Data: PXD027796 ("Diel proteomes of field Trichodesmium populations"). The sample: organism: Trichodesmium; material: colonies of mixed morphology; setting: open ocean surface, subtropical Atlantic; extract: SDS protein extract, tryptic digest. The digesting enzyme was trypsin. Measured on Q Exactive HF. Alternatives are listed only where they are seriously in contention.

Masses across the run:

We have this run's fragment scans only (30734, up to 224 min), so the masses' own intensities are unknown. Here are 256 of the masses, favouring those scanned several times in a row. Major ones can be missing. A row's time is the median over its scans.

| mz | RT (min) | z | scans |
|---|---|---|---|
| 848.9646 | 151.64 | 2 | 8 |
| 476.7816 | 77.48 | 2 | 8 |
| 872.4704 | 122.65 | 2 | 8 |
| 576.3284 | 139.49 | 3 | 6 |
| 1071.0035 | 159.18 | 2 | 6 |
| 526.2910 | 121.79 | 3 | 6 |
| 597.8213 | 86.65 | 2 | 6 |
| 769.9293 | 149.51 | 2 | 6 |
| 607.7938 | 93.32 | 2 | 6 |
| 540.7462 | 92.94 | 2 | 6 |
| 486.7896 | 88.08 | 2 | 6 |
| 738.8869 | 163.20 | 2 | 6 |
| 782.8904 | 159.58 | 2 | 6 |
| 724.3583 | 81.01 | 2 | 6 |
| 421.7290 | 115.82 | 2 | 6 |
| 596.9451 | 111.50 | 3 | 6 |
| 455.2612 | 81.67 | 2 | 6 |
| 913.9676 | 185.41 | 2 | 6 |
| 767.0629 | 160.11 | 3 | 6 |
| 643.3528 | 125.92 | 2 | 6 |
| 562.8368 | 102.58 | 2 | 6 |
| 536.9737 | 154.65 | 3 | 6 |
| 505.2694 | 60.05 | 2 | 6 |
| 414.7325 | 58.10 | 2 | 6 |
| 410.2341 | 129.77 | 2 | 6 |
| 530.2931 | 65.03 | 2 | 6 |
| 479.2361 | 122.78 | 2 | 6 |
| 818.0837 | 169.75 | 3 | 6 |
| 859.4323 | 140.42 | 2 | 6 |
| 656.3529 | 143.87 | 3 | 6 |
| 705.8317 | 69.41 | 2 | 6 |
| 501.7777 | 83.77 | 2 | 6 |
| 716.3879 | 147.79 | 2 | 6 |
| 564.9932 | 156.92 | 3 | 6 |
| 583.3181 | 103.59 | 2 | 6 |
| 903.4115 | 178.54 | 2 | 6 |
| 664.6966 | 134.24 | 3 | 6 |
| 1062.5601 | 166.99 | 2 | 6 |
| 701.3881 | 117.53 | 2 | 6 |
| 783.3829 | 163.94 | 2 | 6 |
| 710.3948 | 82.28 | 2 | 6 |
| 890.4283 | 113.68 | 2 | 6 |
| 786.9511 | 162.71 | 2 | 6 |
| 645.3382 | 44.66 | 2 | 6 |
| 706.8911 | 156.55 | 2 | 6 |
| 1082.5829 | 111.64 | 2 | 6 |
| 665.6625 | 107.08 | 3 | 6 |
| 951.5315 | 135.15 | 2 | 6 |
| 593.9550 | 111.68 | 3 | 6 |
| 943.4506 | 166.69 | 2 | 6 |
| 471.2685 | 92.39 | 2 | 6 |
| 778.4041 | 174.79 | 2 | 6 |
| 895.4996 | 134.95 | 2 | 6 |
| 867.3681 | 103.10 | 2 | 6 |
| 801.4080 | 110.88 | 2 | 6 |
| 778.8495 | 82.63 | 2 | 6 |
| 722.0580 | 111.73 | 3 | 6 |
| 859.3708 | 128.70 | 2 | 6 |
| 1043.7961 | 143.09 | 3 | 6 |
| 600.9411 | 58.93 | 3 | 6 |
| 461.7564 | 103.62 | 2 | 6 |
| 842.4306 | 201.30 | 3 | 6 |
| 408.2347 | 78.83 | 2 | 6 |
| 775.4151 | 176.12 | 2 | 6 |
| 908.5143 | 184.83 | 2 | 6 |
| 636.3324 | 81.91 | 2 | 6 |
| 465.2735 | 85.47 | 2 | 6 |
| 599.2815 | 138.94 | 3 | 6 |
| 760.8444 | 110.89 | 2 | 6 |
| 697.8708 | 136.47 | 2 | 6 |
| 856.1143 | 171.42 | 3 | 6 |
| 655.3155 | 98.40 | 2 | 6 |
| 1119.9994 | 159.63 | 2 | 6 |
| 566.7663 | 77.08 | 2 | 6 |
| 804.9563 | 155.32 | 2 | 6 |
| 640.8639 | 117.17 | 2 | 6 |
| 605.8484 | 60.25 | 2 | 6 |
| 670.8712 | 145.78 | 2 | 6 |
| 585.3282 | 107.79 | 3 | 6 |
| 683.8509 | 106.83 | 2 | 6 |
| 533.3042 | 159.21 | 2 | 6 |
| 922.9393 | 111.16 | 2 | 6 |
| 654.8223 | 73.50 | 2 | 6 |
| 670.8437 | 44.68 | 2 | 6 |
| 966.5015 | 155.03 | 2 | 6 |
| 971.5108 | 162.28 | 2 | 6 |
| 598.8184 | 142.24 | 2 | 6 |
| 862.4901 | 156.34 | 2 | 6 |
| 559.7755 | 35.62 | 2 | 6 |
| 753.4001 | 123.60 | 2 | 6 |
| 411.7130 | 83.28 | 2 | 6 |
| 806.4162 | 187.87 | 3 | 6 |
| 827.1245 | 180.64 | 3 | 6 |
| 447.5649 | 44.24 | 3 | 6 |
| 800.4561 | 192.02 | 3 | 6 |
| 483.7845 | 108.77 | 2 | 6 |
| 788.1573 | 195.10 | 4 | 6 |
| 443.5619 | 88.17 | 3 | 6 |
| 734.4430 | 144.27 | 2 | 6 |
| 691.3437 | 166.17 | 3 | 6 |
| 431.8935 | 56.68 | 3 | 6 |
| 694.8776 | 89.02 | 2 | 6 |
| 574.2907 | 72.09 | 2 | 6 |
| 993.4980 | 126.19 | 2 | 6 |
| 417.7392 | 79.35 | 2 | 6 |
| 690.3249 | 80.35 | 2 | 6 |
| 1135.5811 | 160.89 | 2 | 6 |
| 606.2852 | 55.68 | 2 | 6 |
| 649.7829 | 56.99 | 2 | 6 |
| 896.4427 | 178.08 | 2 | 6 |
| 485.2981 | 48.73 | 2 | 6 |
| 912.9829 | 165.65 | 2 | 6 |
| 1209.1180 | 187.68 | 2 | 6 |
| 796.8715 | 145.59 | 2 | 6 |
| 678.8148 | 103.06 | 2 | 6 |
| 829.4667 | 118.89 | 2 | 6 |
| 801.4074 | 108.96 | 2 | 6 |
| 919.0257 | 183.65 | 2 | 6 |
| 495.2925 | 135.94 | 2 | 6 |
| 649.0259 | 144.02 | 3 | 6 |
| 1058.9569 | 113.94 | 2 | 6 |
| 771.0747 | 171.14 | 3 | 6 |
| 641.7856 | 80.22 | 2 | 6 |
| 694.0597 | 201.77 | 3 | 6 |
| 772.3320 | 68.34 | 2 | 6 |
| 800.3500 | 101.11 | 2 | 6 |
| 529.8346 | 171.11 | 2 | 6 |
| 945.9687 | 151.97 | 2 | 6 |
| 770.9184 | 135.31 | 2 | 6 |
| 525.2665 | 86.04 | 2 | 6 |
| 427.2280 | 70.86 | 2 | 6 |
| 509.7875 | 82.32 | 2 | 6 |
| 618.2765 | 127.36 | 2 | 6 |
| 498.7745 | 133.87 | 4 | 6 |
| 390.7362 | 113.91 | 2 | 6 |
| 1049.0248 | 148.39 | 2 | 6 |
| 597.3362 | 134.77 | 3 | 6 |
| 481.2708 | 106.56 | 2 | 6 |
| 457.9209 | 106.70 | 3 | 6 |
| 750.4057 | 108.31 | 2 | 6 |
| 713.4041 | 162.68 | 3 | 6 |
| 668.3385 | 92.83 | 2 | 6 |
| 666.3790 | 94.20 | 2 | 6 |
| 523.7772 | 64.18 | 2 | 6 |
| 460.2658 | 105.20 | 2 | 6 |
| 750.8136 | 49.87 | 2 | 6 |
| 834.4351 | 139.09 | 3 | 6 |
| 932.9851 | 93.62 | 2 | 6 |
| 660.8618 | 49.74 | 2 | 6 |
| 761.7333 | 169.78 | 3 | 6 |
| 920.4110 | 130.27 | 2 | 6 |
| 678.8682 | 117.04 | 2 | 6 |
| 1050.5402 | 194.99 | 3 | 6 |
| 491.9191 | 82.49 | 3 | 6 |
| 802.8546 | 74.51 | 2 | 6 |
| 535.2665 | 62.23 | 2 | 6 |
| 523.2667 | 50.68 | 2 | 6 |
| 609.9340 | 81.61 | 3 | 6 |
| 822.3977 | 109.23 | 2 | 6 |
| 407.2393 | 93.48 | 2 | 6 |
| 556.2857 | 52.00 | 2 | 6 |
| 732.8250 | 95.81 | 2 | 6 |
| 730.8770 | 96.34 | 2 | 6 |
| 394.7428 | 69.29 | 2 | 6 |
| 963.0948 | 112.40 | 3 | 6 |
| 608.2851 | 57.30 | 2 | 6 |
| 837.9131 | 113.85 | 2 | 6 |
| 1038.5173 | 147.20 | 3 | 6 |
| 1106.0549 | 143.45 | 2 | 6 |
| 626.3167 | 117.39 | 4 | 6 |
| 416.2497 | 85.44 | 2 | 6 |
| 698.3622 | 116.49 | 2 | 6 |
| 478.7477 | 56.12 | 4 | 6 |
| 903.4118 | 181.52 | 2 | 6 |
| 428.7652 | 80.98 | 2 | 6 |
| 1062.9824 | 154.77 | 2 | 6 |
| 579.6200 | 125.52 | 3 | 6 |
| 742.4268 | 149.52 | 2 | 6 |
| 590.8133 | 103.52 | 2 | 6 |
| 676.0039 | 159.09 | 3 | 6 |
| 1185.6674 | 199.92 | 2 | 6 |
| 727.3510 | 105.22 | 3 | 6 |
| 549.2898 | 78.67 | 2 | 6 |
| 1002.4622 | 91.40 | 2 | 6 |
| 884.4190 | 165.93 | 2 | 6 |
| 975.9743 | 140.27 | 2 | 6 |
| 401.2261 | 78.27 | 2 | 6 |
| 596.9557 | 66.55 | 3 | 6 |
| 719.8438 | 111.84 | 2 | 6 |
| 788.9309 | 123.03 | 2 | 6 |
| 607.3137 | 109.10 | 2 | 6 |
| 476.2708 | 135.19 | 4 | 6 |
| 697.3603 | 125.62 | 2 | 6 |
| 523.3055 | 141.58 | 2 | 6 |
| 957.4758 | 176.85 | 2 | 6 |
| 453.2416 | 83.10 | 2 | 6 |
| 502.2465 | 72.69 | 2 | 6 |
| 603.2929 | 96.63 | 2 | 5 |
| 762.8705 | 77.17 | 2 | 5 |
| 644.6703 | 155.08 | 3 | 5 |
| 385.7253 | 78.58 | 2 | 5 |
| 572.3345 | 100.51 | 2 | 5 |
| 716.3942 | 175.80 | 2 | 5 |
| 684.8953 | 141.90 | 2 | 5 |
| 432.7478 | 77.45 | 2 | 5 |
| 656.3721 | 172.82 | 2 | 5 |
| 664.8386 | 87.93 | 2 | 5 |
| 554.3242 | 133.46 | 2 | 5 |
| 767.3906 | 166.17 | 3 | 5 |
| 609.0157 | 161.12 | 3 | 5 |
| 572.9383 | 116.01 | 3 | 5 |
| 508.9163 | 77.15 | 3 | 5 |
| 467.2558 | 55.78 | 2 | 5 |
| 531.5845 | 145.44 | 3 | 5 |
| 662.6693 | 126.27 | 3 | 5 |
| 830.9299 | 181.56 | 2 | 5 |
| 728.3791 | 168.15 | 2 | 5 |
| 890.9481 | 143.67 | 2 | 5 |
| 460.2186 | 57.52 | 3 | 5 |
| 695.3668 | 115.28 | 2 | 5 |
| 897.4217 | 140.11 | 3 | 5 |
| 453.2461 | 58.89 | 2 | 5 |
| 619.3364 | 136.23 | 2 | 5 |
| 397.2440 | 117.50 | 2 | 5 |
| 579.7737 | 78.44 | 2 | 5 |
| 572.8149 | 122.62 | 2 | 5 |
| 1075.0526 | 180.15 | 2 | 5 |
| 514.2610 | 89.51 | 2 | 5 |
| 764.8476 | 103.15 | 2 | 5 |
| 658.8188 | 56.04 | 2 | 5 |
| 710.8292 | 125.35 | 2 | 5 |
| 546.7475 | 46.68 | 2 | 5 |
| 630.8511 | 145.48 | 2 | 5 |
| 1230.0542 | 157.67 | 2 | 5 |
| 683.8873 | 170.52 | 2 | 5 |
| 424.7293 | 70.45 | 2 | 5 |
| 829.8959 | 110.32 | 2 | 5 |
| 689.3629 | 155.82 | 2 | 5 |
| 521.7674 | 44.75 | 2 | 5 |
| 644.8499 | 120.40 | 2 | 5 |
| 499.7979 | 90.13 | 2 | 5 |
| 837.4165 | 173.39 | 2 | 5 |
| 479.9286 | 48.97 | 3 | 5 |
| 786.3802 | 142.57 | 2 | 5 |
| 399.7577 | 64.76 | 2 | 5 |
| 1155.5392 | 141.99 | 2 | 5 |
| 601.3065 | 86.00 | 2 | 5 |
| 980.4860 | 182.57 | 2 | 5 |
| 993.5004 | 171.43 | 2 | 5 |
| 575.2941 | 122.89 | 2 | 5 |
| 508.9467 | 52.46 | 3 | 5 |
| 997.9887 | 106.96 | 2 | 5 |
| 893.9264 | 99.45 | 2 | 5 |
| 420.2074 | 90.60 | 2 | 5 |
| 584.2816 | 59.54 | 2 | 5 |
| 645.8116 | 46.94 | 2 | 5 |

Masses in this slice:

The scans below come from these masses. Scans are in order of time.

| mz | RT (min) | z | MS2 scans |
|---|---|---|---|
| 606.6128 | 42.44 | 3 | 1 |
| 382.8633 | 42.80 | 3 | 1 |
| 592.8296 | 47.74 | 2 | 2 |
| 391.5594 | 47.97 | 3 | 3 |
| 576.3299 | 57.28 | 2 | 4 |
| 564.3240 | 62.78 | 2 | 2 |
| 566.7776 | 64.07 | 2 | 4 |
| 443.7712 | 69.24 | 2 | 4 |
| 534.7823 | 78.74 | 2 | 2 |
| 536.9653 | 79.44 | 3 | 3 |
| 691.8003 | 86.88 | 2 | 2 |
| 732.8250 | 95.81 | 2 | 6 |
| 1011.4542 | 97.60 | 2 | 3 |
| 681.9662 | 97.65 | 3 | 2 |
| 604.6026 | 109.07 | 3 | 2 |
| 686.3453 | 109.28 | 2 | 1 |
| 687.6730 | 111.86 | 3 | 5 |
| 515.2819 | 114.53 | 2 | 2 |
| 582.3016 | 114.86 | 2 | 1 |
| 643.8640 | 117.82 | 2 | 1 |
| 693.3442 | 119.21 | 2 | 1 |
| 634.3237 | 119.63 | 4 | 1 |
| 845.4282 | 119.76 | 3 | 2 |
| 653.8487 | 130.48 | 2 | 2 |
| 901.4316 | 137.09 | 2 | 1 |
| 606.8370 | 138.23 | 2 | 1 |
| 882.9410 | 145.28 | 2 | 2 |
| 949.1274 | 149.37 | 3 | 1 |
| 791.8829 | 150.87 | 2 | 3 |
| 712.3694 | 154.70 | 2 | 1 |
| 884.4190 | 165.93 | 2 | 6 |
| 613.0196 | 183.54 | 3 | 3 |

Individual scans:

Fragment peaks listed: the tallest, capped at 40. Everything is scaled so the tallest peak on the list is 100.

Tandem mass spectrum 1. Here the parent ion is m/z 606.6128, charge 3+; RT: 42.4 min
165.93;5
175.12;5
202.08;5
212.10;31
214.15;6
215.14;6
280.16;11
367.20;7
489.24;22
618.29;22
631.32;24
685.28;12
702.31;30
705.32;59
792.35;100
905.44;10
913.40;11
Potential peptides: {"SNKEENPNISSEENAR": 0.99}
Peak labels: 175.12 is y1 | 202.08 is b2 | 212.10 is internal NP | 489.24 is y4 | 618.29 is y5 | 685.28 is b6-NH3 | 702.31 is b6 | 705.32 is y6 | 792.35 is y7 | 905.44 is y8 | 913.40 is b8

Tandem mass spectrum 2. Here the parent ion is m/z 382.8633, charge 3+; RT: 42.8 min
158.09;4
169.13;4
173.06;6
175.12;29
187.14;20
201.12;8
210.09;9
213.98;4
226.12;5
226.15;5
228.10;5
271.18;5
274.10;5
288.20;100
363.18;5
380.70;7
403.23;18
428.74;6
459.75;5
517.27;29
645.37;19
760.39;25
Potential peptides: {"DGTIDKNDLR": 0.99}
Peak labels: 158.09 is y1-NH3 | 173.06 is b2 | 175.12 is y1 | 271.18 is y2-NH3 | 274.10 is b3 | 288.20 is y2 | 380.70 is y6 2+ | 403.23 is y3 | 517.27 is y4 | 645.37 is y5 | 760.39 is y6

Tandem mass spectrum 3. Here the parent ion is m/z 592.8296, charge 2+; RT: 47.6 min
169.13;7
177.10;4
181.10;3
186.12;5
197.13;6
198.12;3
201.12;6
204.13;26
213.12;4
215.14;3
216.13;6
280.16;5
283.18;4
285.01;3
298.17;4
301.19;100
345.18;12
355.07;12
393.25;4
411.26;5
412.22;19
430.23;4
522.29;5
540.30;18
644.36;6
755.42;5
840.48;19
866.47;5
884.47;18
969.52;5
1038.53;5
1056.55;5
Potential peptides: {"KSEPVTLEPGK": 0.99}
Peak labels: 169.13 is internal PV-CO | 186.12 is y2-H2O | 197.13 is internal PV | 198.12 is b2-H2O | 201.12 is internal VT | 204.13 is y2 | 215.14 is internal TL | 216.13 is b2 | 280.16 is internal PVT-H2O | 283.18 is y3-H2O | 298.17 is internal PVT | 301.19 is y3 | 345.18 is b3 | 411.26 is internal PVTL | 412.22 is y4-H2O | 430.23 is y4 | 540.30 is internal PVTLE | 644.36 is y6 | 755.42 is b7 | 840.48 is y8 | 866.47 is b8-H2O | 884.47 is b8 | 969.52 is y9 | 1038.53 is b10 | 1056.55 is y10

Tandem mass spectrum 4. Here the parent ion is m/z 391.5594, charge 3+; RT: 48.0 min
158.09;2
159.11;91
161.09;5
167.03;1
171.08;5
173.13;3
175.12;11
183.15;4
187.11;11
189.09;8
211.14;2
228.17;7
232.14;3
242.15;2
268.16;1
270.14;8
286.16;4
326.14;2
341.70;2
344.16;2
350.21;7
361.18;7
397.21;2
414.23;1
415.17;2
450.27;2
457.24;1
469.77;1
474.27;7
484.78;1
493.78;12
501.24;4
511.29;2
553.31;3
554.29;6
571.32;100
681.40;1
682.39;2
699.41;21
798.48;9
Potential peptides: {"SVSTVKPLGER": 0.99}
Peak labels: 158.09 is y1-NH3 | 159.11 is a2 | 161.09 is internal ST-CO | 171.08 is internal ST-H2O | 175.12 is y1 | 183.15 is internal PL-CO | 187.11 is b2 | 189.09 is internal ST | 211.14 is internal PL | 228.17 is internal VK | 268.16 is internal PLG | 286.16 is y5 2+ | 344.16 is y3-NH3 | 361.18 is y3 | 397.21 is internal PLGE | 450.27 is y8 2+ | 457.24 is y4-NH3 | 474.27 is y4 | 484.78 is y9-H2O 2+ | 493.78 is y9 2+ | 553.31 is y5-H2O | 554.29 is y5-NH3 | 571.32 is y5 | 798.48 is y7

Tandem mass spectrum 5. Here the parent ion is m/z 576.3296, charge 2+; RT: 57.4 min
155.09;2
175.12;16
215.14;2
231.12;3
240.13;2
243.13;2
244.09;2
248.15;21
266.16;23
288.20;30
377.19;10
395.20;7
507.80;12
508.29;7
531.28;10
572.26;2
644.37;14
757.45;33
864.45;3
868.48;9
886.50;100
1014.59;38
Potential peptides: unidentified

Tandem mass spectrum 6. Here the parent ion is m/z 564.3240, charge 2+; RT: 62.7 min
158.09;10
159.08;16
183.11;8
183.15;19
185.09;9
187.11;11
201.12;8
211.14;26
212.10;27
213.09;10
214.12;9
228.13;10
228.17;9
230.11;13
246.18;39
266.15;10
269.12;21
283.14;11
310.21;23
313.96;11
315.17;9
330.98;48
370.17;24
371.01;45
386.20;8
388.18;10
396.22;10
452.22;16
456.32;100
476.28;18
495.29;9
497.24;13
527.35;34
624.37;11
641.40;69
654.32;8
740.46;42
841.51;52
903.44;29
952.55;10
Potential peptides: {"GTQTVNAPLVK": 0.55, "GTTQVNAPLVK": 0.20, "another sequence or form": 0.25}
The order of two neighbouring residues is in doubt.
Peak labels, assuming the first: 159.08 is b2 | 183.11 is internal TV-H2O | 183.15 is internal PL-CO | 201.12 is internal TV | 211.14 is internal PL | 212.10 is internal TQ-H2O | 214.12 is internal VN | 228.17 is y2-H2O | 230.11 is internal TQ | 246.18 is y2 | 269.12 is b3-H2O | 283.14 is internal NAP | 310.21 is internal PLV | 315.17 is internal TVN | 370.17 is b4-H2O | 386.20 is internal TVNA | 388.18 is b4 | 396.22 is internal NAPL | 456.32 is y4 | 476.28 is y9-H2O 2+ | 527.35 is y5 | 624.37 is y6-NH3 | 641.40 is y6 | 654.32 is b7-H2O | 740.46 is y7 | 841.51 is y8 | 952.55 is y9-NH3

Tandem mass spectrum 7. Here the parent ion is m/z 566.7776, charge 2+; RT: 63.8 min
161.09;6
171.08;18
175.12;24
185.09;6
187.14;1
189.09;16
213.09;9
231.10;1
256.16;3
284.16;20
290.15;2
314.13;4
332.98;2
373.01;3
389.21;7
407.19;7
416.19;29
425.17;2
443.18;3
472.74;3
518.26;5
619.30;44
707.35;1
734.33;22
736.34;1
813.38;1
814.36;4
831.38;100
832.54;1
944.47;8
Potential peptides: {"STLPDTEVDR": 0.99}
Peak labels: 161.09 is a2 | 171.08 is b2-H2O | 175.12 is y1 | 185.09 is internal PD-CO | 189.09 is b2 | 213.09 is internal PD | 231.10 is internal TE | 284.16 is b3-H2O | 290.15 is y2 | 314.13 is internal PDT | 389.21 is y3 | 407.19 is y7-H2O 2+ | 416.19 is y7 2+ | 443.18 is internal PDTE | 472.74 is y8 2+ | 518.26 is y4 | 619.30 is y5 | 734.33 is y6 | 813.38 is y7-H2O | 814.36 is y7-NH3 | 831.38 is y7 | 944.47 is y8

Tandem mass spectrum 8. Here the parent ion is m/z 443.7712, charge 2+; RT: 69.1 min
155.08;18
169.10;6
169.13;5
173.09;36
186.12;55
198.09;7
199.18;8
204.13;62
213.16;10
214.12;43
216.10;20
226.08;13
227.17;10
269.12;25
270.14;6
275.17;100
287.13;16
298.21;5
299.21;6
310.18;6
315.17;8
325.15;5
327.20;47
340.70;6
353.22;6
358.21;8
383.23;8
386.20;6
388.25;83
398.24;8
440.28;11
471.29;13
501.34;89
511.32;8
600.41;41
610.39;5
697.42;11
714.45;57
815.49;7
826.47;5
Potential peptides: {"ATNVLLAGK": 0.99}
Peak labels: 155.08 is b2-H2O | 173.09 is b2 | 186.12 is y2-H2O | 198.09 is internal TN-H2O | 199.18 is internal LL-CO | 204.13 is y2 | 213.16 is internal VL | 214.12 is internal NV | 216.10 is internal TN | 227.17 is internal LL | 269.12 is b3-H2O | 275.17 is y3 | 287.13 is b3 | 298.21 is internal LLA | 315.17 is internal TNV | 327.20 is internal NVL | 358.21 is a4 | 386.20 is b4 | 388.25 is y4 | 440.28 is internal NVLL | 501.34 is y5 | 600.41 is y6 | 697.42 is y7-NH3 | 714.45 is y7 | 815.49 is y8

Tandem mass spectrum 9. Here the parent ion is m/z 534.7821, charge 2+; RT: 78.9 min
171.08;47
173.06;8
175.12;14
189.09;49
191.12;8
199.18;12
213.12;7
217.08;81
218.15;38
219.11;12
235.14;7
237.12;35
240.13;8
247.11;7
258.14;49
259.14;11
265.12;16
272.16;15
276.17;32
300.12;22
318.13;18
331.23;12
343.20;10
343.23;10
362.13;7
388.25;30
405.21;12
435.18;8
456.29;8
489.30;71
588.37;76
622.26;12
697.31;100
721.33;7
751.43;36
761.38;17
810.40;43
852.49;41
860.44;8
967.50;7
Potential peptides: {"TDTYVTGLAK": 0.99}
Peak labels: 189.09 is a2 | 217.08 is b2 | 218.15 is y2 | 237.12 is internal TY-CO | 240.13 is internal VTG-H2O | 247.11 is internal TY-H2O | 258.14 is internal VTG | 265.12 is internal TY | 272.16 is internal TGL | 300.12 is b3-H2O | 318.13 is b3 | 331.23 is y3 | 343.20 is internal TGLA | 388.25 is y4 | 489.30 is y5 | 588.37 is y6 | 751.43 is y7 | 852.49 is y8 | 967.50 is y9

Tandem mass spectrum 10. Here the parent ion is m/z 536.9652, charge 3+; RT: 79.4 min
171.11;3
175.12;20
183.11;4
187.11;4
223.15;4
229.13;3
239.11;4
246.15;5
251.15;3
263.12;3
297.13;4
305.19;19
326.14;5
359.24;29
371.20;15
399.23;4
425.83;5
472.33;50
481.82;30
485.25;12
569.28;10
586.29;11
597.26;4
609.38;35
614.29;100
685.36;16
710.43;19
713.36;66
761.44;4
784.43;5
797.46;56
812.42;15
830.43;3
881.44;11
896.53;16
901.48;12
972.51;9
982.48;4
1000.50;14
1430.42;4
Potential peptides: {"RVDGGEVVSTHIIAR": 0.99}
Peak labels: 175.12 is y1 | 187.11 is internal VS | 223.15 is internal HI-CO | 229.13 is y2-NH3 | 239.11 is internal TH | 246.15 is y2 | 251.15 is internal HI | 305.19 is y5 2+ | 326.14 is internal STH | 359.24 is y3 | 371.20 is b3 | 399.23 is y7 2+ | 472.33 is y4 | 485.25 is b5 | 569.28 is b11 2+ | 586.29 is a6 | 597.26 is b6-NH3 | 609.38 is y5 | 614.29 is b6 | 685.36 is a7 | 710.43 is y6 | 713.36 is b7 | 784.43 is a8 | 797.46 is y7 | 812.42 is b8 | 881.44 is b9-H2O | 896.53 is y8 | 972.51 is a10 | 982.48 is b10-H2O | 1000.50 is b10

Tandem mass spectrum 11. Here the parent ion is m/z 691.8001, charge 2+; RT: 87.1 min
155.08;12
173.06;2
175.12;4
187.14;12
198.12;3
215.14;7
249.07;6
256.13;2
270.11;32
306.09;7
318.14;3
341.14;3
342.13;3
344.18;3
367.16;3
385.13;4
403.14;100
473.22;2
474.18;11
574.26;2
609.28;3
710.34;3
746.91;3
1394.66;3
Potential peptides: no reliable match

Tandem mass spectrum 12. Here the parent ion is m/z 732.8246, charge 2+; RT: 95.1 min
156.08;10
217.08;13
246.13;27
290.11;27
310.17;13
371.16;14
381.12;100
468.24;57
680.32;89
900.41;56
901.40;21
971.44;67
Potential peptides: {"YGC[+57.0215]IAGYPDGTYK": 0.99}
Peak labels: 310.17 is y2 | 371.16 is internal PDGT | 381.12 is b3 | 468.24 is y4 | 680.32 is y6 | 900.41 is y8 | 971.44 is y9

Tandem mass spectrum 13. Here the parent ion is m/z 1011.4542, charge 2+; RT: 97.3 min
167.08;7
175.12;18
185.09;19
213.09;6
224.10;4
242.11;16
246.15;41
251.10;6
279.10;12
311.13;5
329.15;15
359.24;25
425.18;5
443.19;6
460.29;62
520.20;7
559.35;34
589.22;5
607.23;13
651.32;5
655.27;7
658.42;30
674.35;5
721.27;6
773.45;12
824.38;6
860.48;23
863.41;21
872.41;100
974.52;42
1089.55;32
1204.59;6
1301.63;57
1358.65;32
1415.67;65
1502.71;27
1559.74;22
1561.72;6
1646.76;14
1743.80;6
Potential peptides: {"YDPSGSGGPDDNSDVVTIAR": 0.99}
Peak labels: 167.08 is internal PS-H2O | 175.12 is y1 | 185.09 is internal PS | 213.09 is internal DP | 224.10 is internal PSG-H2O | 242.11 is internal PSG | 246.15 is y2 | 251.10 is a2 | 279.10 is b2 | 329.15 is internal PSGS | 359.24 is y3 | 443.19 is internal PSGSGG | 460.29 is y4 | 520.20 is b5 | 559.35 is y5 | 589.22 is b6-H2O | 607.23 is b6 | 651.32 is y12 2+ | 658.42 is y6 | 721.27 is b8 | 773.45 is y7 | 860.48 is y8 | 863.41 is y18-H2O 2+ | 872.41 is y18 2+ | 974.52 is y9 | 1089.55 is y10 | 1204.59 is y11 | 1301.63 is y12 | 1358.65 is y13 | 1415.67 is y14 | 1502.71 is y15 | 1646.76 is y17 | 1743.80 is y18

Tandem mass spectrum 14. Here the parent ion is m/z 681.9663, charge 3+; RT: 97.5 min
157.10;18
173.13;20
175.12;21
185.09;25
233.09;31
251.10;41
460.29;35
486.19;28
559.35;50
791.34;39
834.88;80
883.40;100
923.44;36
Potential peptides: {"YDPSGSGGPDDNSDVVTIAR plus a sodium ion in place of a proton (+21.982 Da), site not determined": 0.40, "another sequence or form": 0.60}
Peak labels: 157.10 is internal PS-CO | 175.12 is y1 | 185.09 is internal PS | 251.10 is a2 | 460.29 is y4 | 559.35 is y5 | 791.34 is y16 2+ | 834.88 is y17 2+ | 883.40 is y18 2+

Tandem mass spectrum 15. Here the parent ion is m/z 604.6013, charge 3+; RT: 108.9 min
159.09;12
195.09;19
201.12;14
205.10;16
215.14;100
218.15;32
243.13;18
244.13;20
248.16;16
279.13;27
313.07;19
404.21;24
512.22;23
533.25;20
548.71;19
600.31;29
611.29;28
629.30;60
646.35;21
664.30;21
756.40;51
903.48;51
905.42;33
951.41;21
Potential peptides: {"HGFTSVMM[+15.9949]DGSLEADAK": 0.65, "HGFTSVM[+15.9949]MDGSLEADAK": 0.20}
Same sequence; the site is what is uncertain.
Peak labels, assuming the first: 195.09 is b2 | 201.12 is y2-NH3 | 218.15 is y2 | 404.21 is y4 | 512.22 is b5-H2O | 533.25 is y5 | 611.29 is b6-H2O | 629.30 is b6 | 905.42 is y9

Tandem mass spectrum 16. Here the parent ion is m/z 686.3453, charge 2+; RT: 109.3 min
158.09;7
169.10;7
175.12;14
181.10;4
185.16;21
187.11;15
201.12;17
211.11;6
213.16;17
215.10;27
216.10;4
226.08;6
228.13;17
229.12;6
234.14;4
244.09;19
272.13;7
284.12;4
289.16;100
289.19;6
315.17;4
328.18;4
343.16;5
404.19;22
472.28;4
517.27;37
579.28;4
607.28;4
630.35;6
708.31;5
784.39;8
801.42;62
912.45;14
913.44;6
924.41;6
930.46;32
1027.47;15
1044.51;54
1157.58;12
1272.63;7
Potential peptides: {"VDLNENGILDNR": 0.99}
Peak labels: 158.09 is y1-NH3 | 175.12 is y1 | 187.11 is a2 | 201.12 is internal DL-CO | 215.10 is b2 | 216.10 is internal NE-CO | 226.08 is internal NE-H2O | 228.13 is internal LN | 229.12 is internal DL | 244.09 is internal NE | 272.13 is y2-NH3 | 289.16 is y2 | 343.16 is internal DLN | 404.19 is y3 | 517.27 is y4 | 630.35 is y5 | 784.39 is y7-NH3 | 801.42 is y7 | 912.45 is y8-H2O | 913.44 is y8-NH3 | 930.46 is y8 | 1027.47 is y9-NH3 | 1044.51 is y9 | 1157.58 is y10

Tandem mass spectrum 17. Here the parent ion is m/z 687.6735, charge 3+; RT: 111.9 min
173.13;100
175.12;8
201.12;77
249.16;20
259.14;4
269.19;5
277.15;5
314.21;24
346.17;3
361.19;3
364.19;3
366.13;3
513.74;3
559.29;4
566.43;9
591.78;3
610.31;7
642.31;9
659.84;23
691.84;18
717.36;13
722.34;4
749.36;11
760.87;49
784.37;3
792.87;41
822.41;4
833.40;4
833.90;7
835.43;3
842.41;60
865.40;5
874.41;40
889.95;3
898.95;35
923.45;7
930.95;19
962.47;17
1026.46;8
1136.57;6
Potential peptides: unknown

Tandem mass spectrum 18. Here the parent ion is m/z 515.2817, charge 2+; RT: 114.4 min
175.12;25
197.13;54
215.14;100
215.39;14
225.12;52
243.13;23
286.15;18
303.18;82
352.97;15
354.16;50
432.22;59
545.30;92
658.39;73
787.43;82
Potential peptides: {"ELELLEQR": 0.99}
Peak labels: 175.12 is y1 | 215.14 is a2 | 225.12 is b2-H2O | 243.13 is b2 | 286.15 is y2-NH3 | 303.18 is y2 | 354.16 is b3-H2O | 432.22 is y3 | 545.30 is y4 | 658.39 is y5 | 787.43 is y6

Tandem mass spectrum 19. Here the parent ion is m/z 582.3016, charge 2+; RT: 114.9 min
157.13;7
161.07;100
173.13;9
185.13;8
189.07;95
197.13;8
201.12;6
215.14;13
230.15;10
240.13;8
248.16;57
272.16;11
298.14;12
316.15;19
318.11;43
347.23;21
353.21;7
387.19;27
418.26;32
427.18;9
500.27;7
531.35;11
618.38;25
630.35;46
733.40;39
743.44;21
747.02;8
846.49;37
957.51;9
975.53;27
Potential peptides: {"GMELDSIAVTK": 0.99}
Peak labels: 157.13 is internal IA-CO | 161.07 is a2 | 173.13 is internal SI-CO | 185.13 is internal IA | 189.07 is b2 | 201.12 is internal SI | 230.15 is y2-H2O | 248.16 is y2 | 272.16 is internal SIA | 298.14 is internal LDS-H2O | 316.15 is internal LDS | 318.11 is b3 | 347.23 is y3 | 387.19 is internal DSIA | 418.26 is y4 | 531.35 is y5 | 618.38 is y6 | 733.40 is y7 | 846.49 is y8 | 957.51 is y9-H2O | 975.53 is y9

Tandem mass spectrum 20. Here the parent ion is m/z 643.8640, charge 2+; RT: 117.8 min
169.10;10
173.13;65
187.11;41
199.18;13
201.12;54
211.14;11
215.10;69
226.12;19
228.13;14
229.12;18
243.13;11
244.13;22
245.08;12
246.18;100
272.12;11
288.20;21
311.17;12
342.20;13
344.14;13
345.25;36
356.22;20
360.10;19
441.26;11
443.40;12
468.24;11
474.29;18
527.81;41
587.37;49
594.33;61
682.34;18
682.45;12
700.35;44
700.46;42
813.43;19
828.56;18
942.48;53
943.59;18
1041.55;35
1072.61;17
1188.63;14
Potential peptides: {"VDEDKLLEVVK": 0.99}
Peak labels: 187.11 is a2 | 201.12 is internal EV-CO | 215.10 is b2 | 229.12 is internal EV | 243.13 is internal LE | 244.13 is internal DK | 245.08 is internal DE | 246.18 is y2 | 342.20 is internal LEV | 344.14 is b3 | 345.25 is y3 | 356.22 is internal LLE | 360.10 is internal DED | 474.29 is y4 | 527.81 is y9-H2O 2+ | 587.37 is y5 | 594.33 is y10 2+ | 682.34 is b6-H2O | 682.45 is y6-H2O | 700.35 is b6 | 700.46 is y6 | 813.43 is b7 | 828.56 is y7 | 942.48 is b8 | 943.59 is y8 | 1041.55 is b9 | 1072.61 is y9

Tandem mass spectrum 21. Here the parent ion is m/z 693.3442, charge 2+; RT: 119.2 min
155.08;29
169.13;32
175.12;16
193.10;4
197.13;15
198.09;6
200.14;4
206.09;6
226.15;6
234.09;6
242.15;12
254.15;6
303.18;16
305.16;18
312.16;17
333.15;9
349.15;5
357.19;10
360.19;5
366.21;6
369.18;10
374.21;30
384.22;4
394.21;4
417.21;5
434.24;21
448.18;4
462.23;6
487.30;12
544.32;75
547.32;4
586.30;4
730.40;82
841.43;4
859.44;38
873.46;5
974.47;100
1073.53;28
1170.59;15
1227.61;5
Potential peptides: {"GTGPVDEWGIAGAR": 0.99}
Peak labels: 155.08 is internal GP | 169.13 is internal PV-CO | 175.12 is y1 | 197.13 is internal PV | 198.09 is b3-H2O | 242.15 is internal GIA | 254.15 is internal GPV | 303.18 is y3 | 312.16 is internal PVD | 357.19 is y4-NH3 | 369.18 is internal GPVD | 374.21 is y4 | 394.21 is b5-H2O | 487.30 is y5 | 544.32 is y6 | 730.40 is y7 | 841.43 is y8-H2O | 859.44 is y8 | 974.47 is y9 | 1073.53 is y10 | 1170.59 is y11 | 1227.61 is y12

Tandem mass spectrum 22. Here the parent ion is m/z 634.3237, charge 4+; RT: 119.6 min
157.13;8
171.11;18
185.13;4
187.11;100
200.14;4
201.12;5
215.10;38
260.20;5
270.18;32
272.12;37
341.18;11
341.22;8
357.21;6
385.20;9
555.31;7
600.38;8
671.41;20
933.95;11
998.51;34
Potential peptides: {"DVGIVAISSNNIESHPDDAPDKLK": 0.90}
Peak labels: 157.13 is internal AI-CO | 171.11 is internal GI | 185.13 is internal AI | 187.11 is a2 | 201.12 is internal IS | 215.10 is b2 | 260.20 is y2 | 270.18 is internal VGI | 272.12 is b3 | 341.18 is internal PDK | 341.22 is internal GIVA | 357.21 is a4 | 385.20 is b4 | 555.31 is b6 | 600.38 is y5 | 671.41 is y6 | 933.95 is y17 2+ | 998.51 is y9

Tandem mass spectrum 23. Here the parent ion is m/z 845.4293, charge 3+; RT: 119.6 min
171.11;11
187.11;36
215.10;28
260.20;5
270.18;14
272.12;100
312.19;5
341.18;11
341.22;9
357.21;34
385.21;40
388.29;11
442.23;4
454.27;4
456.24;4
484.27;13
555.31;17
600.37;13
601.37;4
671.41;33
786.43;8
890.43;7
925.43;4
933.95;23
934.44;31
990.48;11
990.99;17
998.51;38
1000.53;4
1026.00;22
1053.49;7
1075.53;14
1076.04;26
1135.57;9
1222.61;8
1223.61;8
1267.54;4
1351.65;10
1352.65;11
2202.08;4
The same neutral mass as scan 22, at another charge and at about the same time. Recurring here: that scan's b3, b4, b6, y2, y5, y6, y9 and y17 2+.
Potential peptides: {"DVGIVAISSNNIESHPDDAPDKLK": 0.99}
Peak labels: 171.11 is internal GI | 187.11 is a2 | 215.10 is b2 | 260.20 is y2 | 270.18 is internal VGI | 272.12 is b3 | 341.18 is internal PDK | 341.22 is internal GIVA | 357.21 is a4 | 385.21 is b4 | 388.29 is y3 | 442.23 is y8-H2O 2+ | 454.27 is internal PDKL | 484.27 is b5 | 555.31 is b6 | 600.37 is y5 | 671.41 is y6 | 786.43 is y7 | 890.43 is y16 2+ | 925.43 is y17-NH3 2+ | 933.95 is y17 2+ | 934.44 is y17 2+ isotope | 990.48 is y18 2+ | 990.99 is y18 2+ isotope | 998.51 is y9 | 1026.00 is y19 2+ | 1075.53 is y20 2+ | 1076.04 is y20 2+ isotope | 1135.57 is y10 | 1222.61 is y11 | 1223.61 is y11 isotope | 1351.65 is y12 | 1352.65 is y12 isotope

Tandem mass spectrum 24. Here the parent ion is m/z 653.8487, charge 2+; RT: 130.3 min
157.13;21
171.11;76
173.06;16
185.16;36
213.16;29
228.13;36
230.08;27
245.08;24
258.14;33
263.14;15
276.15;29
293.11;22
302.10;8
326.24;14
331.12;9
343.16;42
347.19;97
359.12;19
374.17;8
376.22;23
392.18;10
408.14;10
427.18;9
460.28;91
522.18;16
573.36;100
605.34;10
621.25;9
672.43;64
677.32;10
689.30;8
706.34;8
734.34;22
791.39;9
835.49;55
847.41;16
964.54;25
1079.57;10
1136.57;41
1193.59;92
Potential peptides: {"LGGDEYVLLAEK": 0.99}
Peak labels: 171.11 is b2 | 173.06 is internal GD | 185.16 is internal VL-CO | 213.16 is internal VL | 228.13 is b3 | 230.08 is internal GGD | 245.08 is internal DE | 258.14 is y2-H2O | 263.14 is internal YV | 276.15 is y2 | 293.11 is internal EY | 302.10 is internal GDE | 326.24 is internal VLL | 343.16 is b4 | 347.19 is y3 | 359.12 is internal GGDE | 374.17 is internal EYV-H2O | 376.22 is internal YVL | 392.18 is internal EYV | 408.14 is internal DEY | 460.28 is y4 | 573.36 is y5 | 672.43 is y6 | 706.34 is a7 | 734.34 is b7 | 835.49 is y7 | 847.41 is b8 | 964.54 is y8 | 1136.57 is y10 | 1193.59 is y11

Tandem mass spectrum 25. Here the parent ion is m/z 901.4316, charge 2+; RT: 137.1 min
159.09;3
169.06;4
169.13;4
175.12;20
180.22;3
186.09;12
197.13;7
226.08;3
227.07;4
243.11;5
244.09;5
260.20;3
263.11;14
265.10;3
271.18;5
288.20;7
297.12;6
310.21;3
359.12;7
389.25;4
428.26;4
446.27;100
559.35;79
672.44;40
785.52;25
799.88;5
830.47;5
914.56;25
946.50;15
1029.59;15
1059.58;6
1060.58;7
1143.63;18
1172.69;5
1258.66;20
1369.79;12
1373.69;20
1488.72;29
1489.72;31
Potential peptides: {"ANQDDDNDELIIGTIR": 0.99}
Peak labels: 169.06 is b2-NH3 | 175.12 is y1 | 186.09 is b2 | 243.11 is internal NQ | 244.09 is internal QD | 271.18 is y2-NH3 | 288.20 is y2 | 297.12 is b3-NH3 | 359.12 is internal QDD | 389.25 is y3 | 428.26 is y4-H2O | 446.27 is y4 | 559.35 is y5 | 672.44 is y6 | 785.52 is y7 | 799.88 is y14-H2O 2+ | 914.56 is y8 | 1029.59 is y9 | 1143.63 is y10 | 1258.66 is y11 | 1373.69 is y12 | 1488.72 is y13 | 1489.72 is y13 isotope

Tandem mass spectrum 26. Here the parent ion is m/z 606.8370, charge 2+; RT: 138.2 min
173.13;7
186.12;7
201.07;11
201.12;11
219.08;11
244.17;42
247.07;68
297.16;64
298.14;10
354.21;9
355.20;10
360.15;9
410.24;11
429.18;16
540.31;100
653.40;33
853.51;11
Potential peptides: {"MDLSLIPAQPK": 0.99}
Peak labels: 173.13 is internal LS-CO | 201.12 is internal LS | 219.08 is a2 | 244.17 is y2 | 247.07 is b2 | 297.16 is internal PAQ | 354.21 is y3-H2O | 355.20 is y3-NH3 | 360.15 is b3 | 410.24 is internal IPAQ | 429.18 is b4-H2O | 540.31 is y5 | 653.40 is y6 | 853.51 is y8

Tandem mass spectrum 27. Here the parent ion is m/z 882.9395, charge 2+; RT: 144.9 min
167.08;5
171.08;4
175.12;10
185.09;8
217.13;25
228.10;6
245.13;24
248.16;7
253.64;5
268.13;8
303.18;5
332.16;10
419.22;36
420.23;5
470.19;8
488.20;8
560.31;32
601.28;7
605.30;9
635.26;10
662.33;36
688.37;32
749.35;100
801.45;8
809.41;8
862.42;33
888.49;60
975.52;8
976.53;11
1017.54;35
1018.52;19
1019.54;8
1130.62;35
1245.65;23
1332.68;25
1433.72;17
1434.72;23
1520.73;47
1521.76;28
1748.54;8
Potential peptides: no reliable match

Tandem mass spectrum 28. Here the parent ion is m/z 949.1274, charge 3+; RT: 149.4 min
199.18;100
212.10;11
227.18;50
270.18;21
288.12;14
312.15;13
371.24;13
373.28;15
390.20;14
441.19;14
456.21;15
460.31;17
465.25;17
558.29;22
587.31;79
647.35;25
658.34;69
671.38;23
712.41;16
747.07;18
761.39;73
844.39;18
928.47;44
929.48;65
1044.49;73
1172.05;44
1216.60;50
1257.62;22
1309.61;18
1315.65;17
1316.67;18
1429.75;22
Potential peptides: no confident match

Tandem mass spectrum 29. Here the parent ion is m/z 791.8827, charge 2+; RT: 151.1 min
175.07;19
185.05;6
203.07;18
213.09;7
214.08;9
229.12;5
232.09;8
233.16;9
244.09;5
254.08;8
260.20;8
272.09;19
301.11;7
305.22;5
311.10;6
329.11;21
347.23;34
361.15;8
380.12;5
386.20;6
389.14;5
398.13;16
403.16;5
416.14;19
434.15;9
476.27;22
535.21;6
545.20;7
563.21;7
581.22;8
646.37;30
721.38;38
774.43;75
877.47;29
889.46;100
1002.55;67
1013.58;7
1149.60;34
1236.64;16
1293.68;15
Potential peptides: {"DSSGSFIDGAGLESLK": 0.99}
Peak labels: 175.07 is a2 | 185.05 is b2-H2O | 203.07 is b2 | 214.08 is internal SSG-H2O | 229.12 is internal ID | 232.09 is internal SSG | 244.09 is internal DGA | 260.20 is y2 | 272.09 is b3-H2O | 301.11 is internal DGAG | 329.11 is b4-H2O | 347.23 is y3 | 416.14 is b5-H2O | 434.15 is b5 | 476.27 is y4 | 563.21 is b6-H2O | 581.22 is b6 | 646.37 is y6 | 774.43 is y8 | 889.46 is y9 | 1002.55 is y10 | 1149.60 is y11 | 1236.64 is y12

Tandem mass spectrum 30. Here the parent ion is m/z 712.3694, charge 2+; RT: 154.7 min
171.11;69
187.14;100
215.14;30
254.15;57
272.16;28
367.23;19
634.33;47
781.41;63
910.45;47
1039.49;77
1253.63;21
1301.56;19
Potential peptides: {"AVTLEEFGTDLTK": 0.99}
Peak labels: 171.11 is b2 | 187.14 is internal TL-CO | 215.14 is internal TL | 254.15 is b3-H2O | 272.16 is b3 | 367.23 is b4-H2O | 634.33 is y6 | 781.41 is y7 | 910.45 is y8 | 1039.49 is y9 | 1253.63 is y11

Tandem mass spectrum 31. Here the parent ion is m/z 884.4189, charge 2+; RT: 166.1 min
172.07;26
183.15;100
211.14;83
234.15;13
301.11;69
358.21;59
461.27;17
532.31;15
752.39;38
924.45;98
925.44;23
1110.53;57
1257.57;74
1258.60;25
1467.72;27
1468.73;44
Potential peptides: {"DGQPLFWGDGYANLSK": 0.99}
Peak labels: 183.15 is internal PL-CO | 211.14 is internal PL | 234.15 is y2 | 301.11 is b3 | 358.21 is internal PLF | 461.27 is y4 | 532.31 is y5 | 752.39 is y7 | 924.45 is y9 | 1110.53 is y10 | 1257.57 is y11 | 1467.72 is y13 | 1468.73 is y13 isotope

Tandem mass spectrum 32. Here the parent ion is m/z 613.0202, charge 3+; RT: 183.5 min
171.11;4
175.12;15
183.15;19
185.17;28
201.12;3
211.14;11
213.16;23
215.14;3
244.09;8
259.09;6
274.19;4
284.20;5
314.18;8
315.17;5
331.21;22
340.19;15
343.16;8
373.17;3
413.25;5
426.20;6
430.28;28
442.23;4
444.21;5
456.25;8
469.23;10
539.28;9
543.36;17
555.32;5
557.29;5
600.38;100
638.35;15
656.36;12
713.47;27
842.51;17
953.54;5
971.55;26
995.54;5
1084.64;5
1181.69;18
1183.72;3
Potential peptides: {"IVAGDVTPIEEIGLVGVR": 0.99}
Peak labels: 171.11 is internal VA | 175.12 is y1 | 183.15 is internal PI-CO | 185.17 is a2 | 201.12 is internal VT | 211.14 is internal PI | 213.16 is b2 | 244.09 is internal AGD | 259.09 is internal EE | 274.19 is y2 | 284.20 is b3 | 314.18 is y3-NH3 | 331.21 is y3 | 340.19 is internal PIE | 343.16 is internal VAGD | 373.17 is internal GDVT | 413.25 is y4-NH3 | 430.28 is y4 | 456.25 is b5 | 469.23 is internal PIEE | 543.36 is y5 | 555.32 is b6 | 600.38 is y6 | 638.35 is b7-H2O | 656.36 is b7 | 713.47 is y7 | 842.51 is y8 | 953.54 is y9-H2O | 971.55 is y9 | 995.54 is b10 | 1084.64 is y10 | 1181.69 is y11

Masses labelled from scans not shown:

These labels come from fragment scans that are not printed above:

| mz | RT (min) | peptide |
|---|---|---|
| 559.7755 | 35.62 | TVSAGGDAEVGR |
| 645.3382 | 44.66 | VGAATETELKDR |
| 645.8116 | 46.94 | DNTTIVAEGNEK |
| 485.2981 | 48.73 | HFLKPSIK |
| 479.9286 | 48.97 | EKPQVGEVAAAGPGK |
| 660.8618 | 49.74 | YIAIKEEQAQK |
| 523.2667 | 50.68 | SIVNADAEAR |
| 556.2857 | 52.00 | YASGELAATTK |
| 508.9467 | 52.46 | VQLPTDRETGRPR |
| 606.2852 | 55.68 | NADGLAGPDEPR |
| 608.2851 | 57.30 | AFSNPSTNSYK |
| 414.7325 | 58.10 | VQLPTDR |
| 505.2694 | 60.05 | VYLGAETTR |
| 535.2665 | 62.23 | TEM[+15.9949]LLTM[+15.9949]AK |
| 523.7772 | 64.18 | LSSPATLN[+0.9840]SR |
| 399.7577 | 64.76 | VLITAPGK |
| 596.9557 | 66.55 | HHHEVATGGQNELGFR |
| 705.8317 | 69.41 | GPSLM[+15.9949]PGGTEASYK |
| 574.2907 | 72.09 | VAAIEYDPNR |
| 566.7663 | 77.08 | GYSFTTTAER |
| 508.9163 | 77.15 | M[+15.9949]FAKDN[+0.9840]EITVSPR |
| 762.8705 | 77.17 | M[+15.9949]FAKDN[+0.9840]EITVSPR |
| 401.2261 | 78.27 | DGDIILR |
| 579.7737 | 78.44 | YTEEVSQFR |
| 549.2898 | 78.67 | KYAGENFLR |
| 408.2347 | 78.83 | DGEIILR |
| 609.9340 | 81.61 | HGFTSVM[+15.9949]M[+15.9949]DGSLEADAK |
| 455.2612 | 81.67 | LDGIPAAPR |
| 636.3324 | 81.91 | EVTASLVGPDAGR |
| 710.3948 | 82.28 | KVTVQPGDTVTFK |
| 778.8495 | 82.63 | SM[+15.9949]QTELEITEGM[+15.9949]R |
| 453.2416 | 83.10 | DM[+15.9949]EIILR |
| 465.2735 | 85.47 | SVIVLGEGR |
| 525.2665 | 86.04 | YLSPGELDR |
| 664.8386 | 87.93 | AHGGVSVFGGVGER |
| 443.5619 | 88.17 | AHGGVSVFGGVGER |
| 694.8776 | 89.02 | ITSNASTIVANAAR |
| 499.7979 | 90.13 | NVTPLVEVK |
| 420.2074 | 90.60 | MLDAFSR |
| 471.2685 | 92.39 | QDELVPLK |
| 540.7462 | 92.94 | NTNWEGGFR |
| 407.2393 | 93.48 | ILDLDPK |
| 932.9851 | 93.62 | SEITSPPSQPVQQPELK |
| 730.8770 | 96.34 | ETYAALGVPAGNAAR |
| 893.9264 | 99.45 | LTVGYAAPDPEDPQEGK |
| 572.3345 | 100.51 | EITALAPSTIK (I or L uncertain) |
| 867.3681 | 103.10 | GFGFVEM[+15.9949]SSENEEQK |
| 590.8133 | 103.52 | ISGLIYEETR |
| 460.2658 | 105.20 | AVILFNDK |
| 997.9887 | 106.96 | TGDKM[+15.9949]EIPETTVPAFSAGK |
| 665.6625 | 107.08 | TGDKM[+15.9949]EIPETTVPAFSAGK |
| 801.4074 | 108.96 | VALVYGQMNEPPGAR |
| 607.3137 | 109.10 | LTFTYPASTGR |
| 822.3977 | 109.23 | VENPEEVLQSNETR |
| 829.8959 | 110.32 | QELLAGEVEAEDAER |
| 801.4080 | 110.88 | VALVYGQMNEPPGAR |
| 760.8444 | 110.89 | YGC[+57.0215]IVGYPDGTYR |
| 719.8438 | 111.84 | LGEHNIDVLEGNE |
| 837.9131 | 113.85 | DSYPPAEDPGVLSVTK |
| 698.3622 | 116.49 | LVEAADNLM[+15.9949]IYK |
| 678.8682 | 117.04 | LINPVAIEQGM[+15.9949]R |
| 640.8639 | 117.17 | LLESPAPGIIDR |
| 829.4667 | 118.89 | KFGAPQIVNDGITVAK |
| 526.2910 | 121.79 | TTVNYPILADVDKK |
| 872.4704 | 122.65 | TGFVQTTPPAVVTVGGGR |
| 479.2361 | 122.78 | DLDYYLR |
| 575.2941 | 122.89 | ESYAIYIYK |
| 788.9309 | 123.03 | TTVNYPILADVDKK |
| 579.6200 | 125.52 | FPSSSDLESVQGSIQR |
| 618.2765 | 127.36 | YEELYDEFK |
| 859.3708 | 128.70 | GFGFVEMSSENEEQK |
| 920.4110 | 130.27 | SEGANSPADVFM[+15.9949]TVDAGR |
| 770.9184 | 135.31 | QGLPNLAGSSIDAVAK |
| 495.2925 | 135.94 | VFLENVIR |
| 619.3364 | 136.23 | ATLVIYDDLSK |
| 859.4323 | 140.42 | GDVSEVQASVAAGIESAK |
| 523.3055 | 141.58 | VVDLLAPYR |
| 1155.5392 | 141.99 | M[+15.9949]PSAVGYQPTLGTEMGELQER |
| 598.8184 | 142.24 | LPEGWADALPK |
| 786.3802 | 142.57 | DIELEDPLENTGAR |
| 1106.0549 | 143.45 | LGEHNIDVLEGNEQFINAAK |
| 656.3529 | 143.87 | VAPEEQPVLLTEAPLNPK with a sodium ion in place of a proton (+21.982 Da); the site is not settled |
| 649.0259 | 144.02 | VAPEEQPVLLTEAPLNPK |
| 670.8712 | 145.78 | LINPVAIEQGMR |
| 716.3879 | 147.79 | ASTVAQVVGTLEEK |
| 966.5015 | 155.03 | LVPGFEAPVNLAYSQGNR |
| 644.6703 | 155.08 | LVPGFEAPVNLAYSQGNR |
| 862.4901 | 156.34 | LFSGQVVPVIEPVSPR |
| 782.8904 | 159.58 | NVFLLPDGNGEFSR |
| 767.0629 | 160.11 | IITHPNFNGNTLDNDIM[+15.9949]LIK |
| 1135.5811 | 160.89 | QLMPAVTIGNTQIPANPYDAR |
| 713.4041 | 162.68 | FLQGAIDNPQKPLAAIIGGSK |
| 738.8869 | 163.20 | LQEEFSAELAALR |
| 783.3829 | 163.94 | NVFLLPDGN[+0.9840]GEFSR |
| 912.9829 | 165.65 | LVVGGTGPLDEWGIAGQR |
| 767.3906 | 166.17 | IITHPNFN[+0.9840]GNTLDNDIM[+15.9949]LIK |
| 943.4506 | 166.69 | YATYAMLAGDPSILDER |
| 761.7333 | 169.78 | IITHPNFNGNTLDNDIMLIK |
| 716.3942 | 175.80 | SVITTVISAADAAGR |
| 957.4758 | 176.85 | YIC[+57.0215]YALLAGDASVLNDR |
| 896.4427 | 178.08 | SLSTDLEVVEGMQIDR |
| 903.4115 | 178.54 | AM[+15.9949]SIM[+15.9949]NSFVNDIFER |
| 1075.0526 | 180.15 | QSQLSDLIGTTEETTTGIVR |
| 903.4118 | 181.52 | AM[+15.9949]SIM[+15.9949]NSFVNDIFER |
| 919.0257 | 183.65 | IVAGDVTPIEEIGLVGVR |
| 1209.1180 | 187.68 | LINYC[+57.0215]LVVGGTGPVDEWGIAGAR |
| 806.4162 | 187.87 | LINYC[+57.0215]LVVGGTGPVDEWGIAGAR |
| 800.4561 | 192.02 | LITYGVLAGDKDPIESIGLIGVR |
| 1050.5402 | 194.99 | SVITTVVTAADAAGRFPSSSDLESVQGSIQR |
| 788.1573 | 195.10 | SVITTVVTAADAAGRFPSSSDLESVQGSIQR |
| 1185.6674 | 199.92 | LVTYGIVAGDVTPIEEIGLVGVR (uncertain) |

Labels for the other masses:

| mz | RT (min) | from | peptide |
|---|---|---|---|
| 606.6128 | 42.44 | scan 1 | SNKEENPNISSEENAR |
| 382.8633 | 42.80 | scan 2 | DGTIDKNDLR |
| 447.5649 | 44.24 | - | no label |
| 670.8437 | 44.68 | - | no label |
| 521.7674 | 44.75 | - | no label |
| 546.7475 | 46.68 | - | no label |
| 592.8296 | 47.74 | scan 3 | KSEPVTLEPGK |
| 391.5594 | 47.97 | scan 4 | SVSTVKPLGER |
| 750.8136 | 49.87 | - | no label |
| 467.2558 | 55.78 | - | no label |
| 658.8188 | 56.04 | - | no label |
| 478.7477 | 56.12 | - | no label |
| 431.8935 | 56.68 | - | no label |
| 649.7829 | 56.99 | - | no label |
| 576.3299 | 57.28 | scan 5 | no label |
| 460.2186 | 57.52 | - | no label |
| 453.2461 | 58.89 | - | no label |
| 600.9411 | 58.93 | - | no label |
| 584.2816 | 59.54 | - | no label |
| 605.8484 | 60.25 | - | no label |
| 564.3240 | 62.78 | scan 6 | GTQTVNAPLVK (uncertain) |
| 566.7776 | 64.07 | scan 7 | STLPDTEVDR |
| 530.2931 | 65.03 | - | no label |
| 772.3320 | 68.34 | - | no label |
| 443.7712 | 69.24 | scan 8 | ATNVLLAGK |
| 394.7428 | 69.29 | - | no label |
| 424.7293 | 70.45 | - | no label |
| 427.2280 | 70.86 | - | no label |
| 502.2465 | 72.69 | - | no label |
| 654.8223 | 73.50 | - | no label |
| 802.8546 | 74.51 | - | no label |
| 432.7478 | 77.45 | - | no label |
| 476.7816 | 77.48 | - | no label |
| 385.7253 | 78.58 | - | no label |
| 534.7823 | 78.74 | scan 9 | TDTYVTGLAK |
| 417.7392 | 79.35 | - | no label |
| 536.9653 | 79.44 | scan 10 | RVDGGEVVSTHIIAR |
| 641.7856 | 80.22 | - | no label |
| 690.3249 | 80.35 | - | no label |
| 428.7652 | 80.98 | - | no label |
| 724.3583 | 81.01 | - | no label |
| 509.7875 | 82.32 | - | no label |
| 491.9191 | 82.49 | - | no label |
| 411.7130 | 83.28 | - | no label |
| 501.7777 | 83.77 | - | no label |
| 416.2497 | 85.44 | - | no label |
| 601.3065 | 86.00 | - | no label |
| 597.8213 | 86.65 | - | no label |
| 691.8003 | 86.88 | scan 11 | no label |
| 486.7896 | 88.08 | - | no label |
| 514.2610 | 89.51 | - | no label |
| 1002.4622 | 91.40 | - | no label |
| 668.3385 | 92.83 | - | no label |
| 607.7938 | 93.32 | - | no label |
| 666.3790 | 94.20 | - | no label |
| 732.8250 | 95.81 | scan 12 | YGC[+57.0215]IAGYPDGTYK |
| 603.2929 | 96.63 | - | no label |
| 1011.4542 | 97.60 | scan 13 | YDPSGSGGPDDNSDVVTIAR |
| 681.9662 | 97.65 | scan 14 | YDPSGSGGPDDNSDVVTIAR with a sodium ion in place of a proton (+21.982 Da); the site is not settled (only a guess) |
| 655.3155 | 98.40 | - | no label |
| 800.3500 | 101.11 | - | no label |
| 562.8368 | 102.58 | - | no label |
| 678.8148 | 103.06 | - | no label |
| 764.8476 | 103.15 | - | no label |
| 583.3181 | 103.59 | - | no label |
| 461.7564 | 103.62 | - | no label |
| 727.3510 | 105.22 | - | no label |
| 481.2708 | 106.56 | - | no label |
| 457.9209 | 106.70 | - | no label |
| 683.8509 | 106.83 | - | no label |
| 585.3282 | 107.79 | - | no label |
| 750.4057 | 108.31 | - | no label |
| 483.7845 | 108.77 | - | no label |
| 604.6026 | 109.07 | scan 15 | HGFTSVMM[+15.9949]DGSLEADAK (site uncertain) |
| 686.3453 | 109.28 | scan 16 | VDLNENGILDNR |
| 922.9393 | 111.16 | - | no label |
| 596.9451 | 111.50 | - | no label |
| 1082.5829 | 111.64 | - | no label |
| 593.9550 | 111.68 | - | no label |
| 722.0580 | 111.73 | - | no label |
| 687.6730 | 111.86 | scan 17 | no label |
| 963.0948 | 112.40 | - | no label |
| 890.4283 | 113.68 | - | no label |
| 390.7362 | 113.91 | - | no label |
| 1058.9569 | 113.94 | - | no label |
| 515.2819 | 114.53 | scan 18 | ELELLEQR |
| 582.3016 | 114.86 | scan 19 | GMELDSIAVTK |
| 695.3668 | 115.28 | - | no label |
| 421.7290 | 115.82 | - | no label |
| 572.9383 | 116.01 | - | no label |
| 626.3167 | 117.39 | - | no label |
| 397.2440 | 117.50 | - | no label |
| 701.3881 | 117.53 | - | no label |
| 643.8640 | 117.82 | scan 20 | VDEDKLLEVVK |
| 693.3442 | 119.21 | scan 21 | GTGPVDEWGIAGAR |
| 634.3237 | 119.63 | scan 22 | DVGIVAISSNNIESHPDDAPDKLK |
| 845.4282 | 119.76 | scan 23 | DVGIVAISSNNIESHPDDAPDKLK |
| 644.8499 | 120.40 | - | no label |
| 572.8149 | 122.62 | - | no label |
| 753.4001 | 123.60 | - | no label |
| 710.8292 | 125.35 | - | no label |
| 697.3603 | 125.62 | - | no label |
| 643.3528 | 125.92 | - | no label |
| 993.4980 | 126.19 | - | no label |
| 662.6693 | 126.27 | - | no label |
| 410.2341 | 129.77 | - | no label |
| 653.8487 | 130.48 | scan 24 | LGGDEYVLLAEK |
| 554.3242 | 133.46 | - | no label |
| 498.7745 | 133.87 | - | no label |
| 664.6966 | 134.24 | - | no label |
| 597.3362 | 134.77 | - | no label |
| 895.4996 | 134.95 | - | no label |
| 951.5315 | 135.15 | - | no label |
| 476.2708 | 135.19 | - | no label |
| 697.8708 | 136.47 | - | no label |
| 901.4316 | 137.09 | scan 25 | ANQDDDNDELIIGTIR |
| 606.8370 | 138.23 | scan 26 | MDLSLIPAQPK |
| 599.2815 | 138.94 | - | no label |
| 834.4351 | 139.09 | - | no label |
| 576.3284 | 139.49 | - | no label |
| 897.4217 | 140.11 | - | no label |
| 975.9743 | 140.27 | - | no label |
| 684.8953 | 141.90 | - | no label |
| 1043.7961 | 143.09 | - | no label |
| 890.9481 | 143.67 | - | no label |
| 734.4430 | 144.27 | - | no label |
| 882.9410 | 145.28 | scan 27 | no label |
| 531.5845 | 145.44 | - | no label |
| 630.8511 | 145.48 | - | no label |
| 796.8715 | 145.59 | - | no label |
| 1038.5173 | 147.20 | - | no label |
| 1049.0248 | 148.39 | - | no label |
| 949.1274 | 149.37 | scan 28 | no label |
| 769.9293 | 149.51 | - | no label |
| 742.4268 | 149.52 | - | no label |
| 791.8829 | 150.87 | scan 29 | DSSGSFIDGAGLESLK |
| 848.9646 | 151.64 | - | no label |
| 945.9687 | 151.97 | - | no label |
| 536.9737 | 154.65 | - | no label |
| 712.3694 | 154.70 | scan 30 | AVTLEEFGTDLTK |
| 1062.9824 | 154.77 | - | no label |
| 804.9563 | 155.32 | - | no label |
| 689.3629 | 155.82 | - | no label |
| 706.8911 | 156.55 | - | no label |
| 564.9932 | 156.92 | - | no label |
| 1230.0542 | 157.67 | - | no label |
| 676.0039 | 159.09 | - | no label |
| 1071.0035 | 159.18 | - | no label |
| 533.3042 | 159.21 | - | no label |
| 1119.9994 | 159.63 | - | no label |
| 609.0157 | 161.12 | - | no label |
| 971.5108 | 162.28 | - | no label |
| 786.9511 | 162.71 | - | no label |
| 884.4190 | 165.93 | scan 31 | DGQPLFWGDGYANLSK |
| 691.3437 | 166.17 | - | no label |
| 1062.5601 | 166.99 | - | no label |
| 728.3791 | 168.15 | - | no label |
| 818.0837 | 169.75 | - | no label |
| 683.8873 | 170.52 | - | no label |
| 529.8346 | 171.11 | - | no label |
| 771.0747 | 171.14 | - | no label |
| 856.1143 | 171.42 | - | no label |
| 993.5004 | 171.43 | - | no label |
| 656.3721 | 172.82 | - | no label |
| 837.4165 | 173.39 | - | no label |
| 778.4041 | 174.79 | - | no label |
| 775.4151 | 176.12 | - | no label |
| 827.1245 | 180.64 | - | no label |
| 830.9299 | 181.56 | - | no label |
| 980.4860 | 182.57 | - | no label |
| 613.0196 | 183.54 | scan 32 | IVAGDVTPIEEIGLVGVR |
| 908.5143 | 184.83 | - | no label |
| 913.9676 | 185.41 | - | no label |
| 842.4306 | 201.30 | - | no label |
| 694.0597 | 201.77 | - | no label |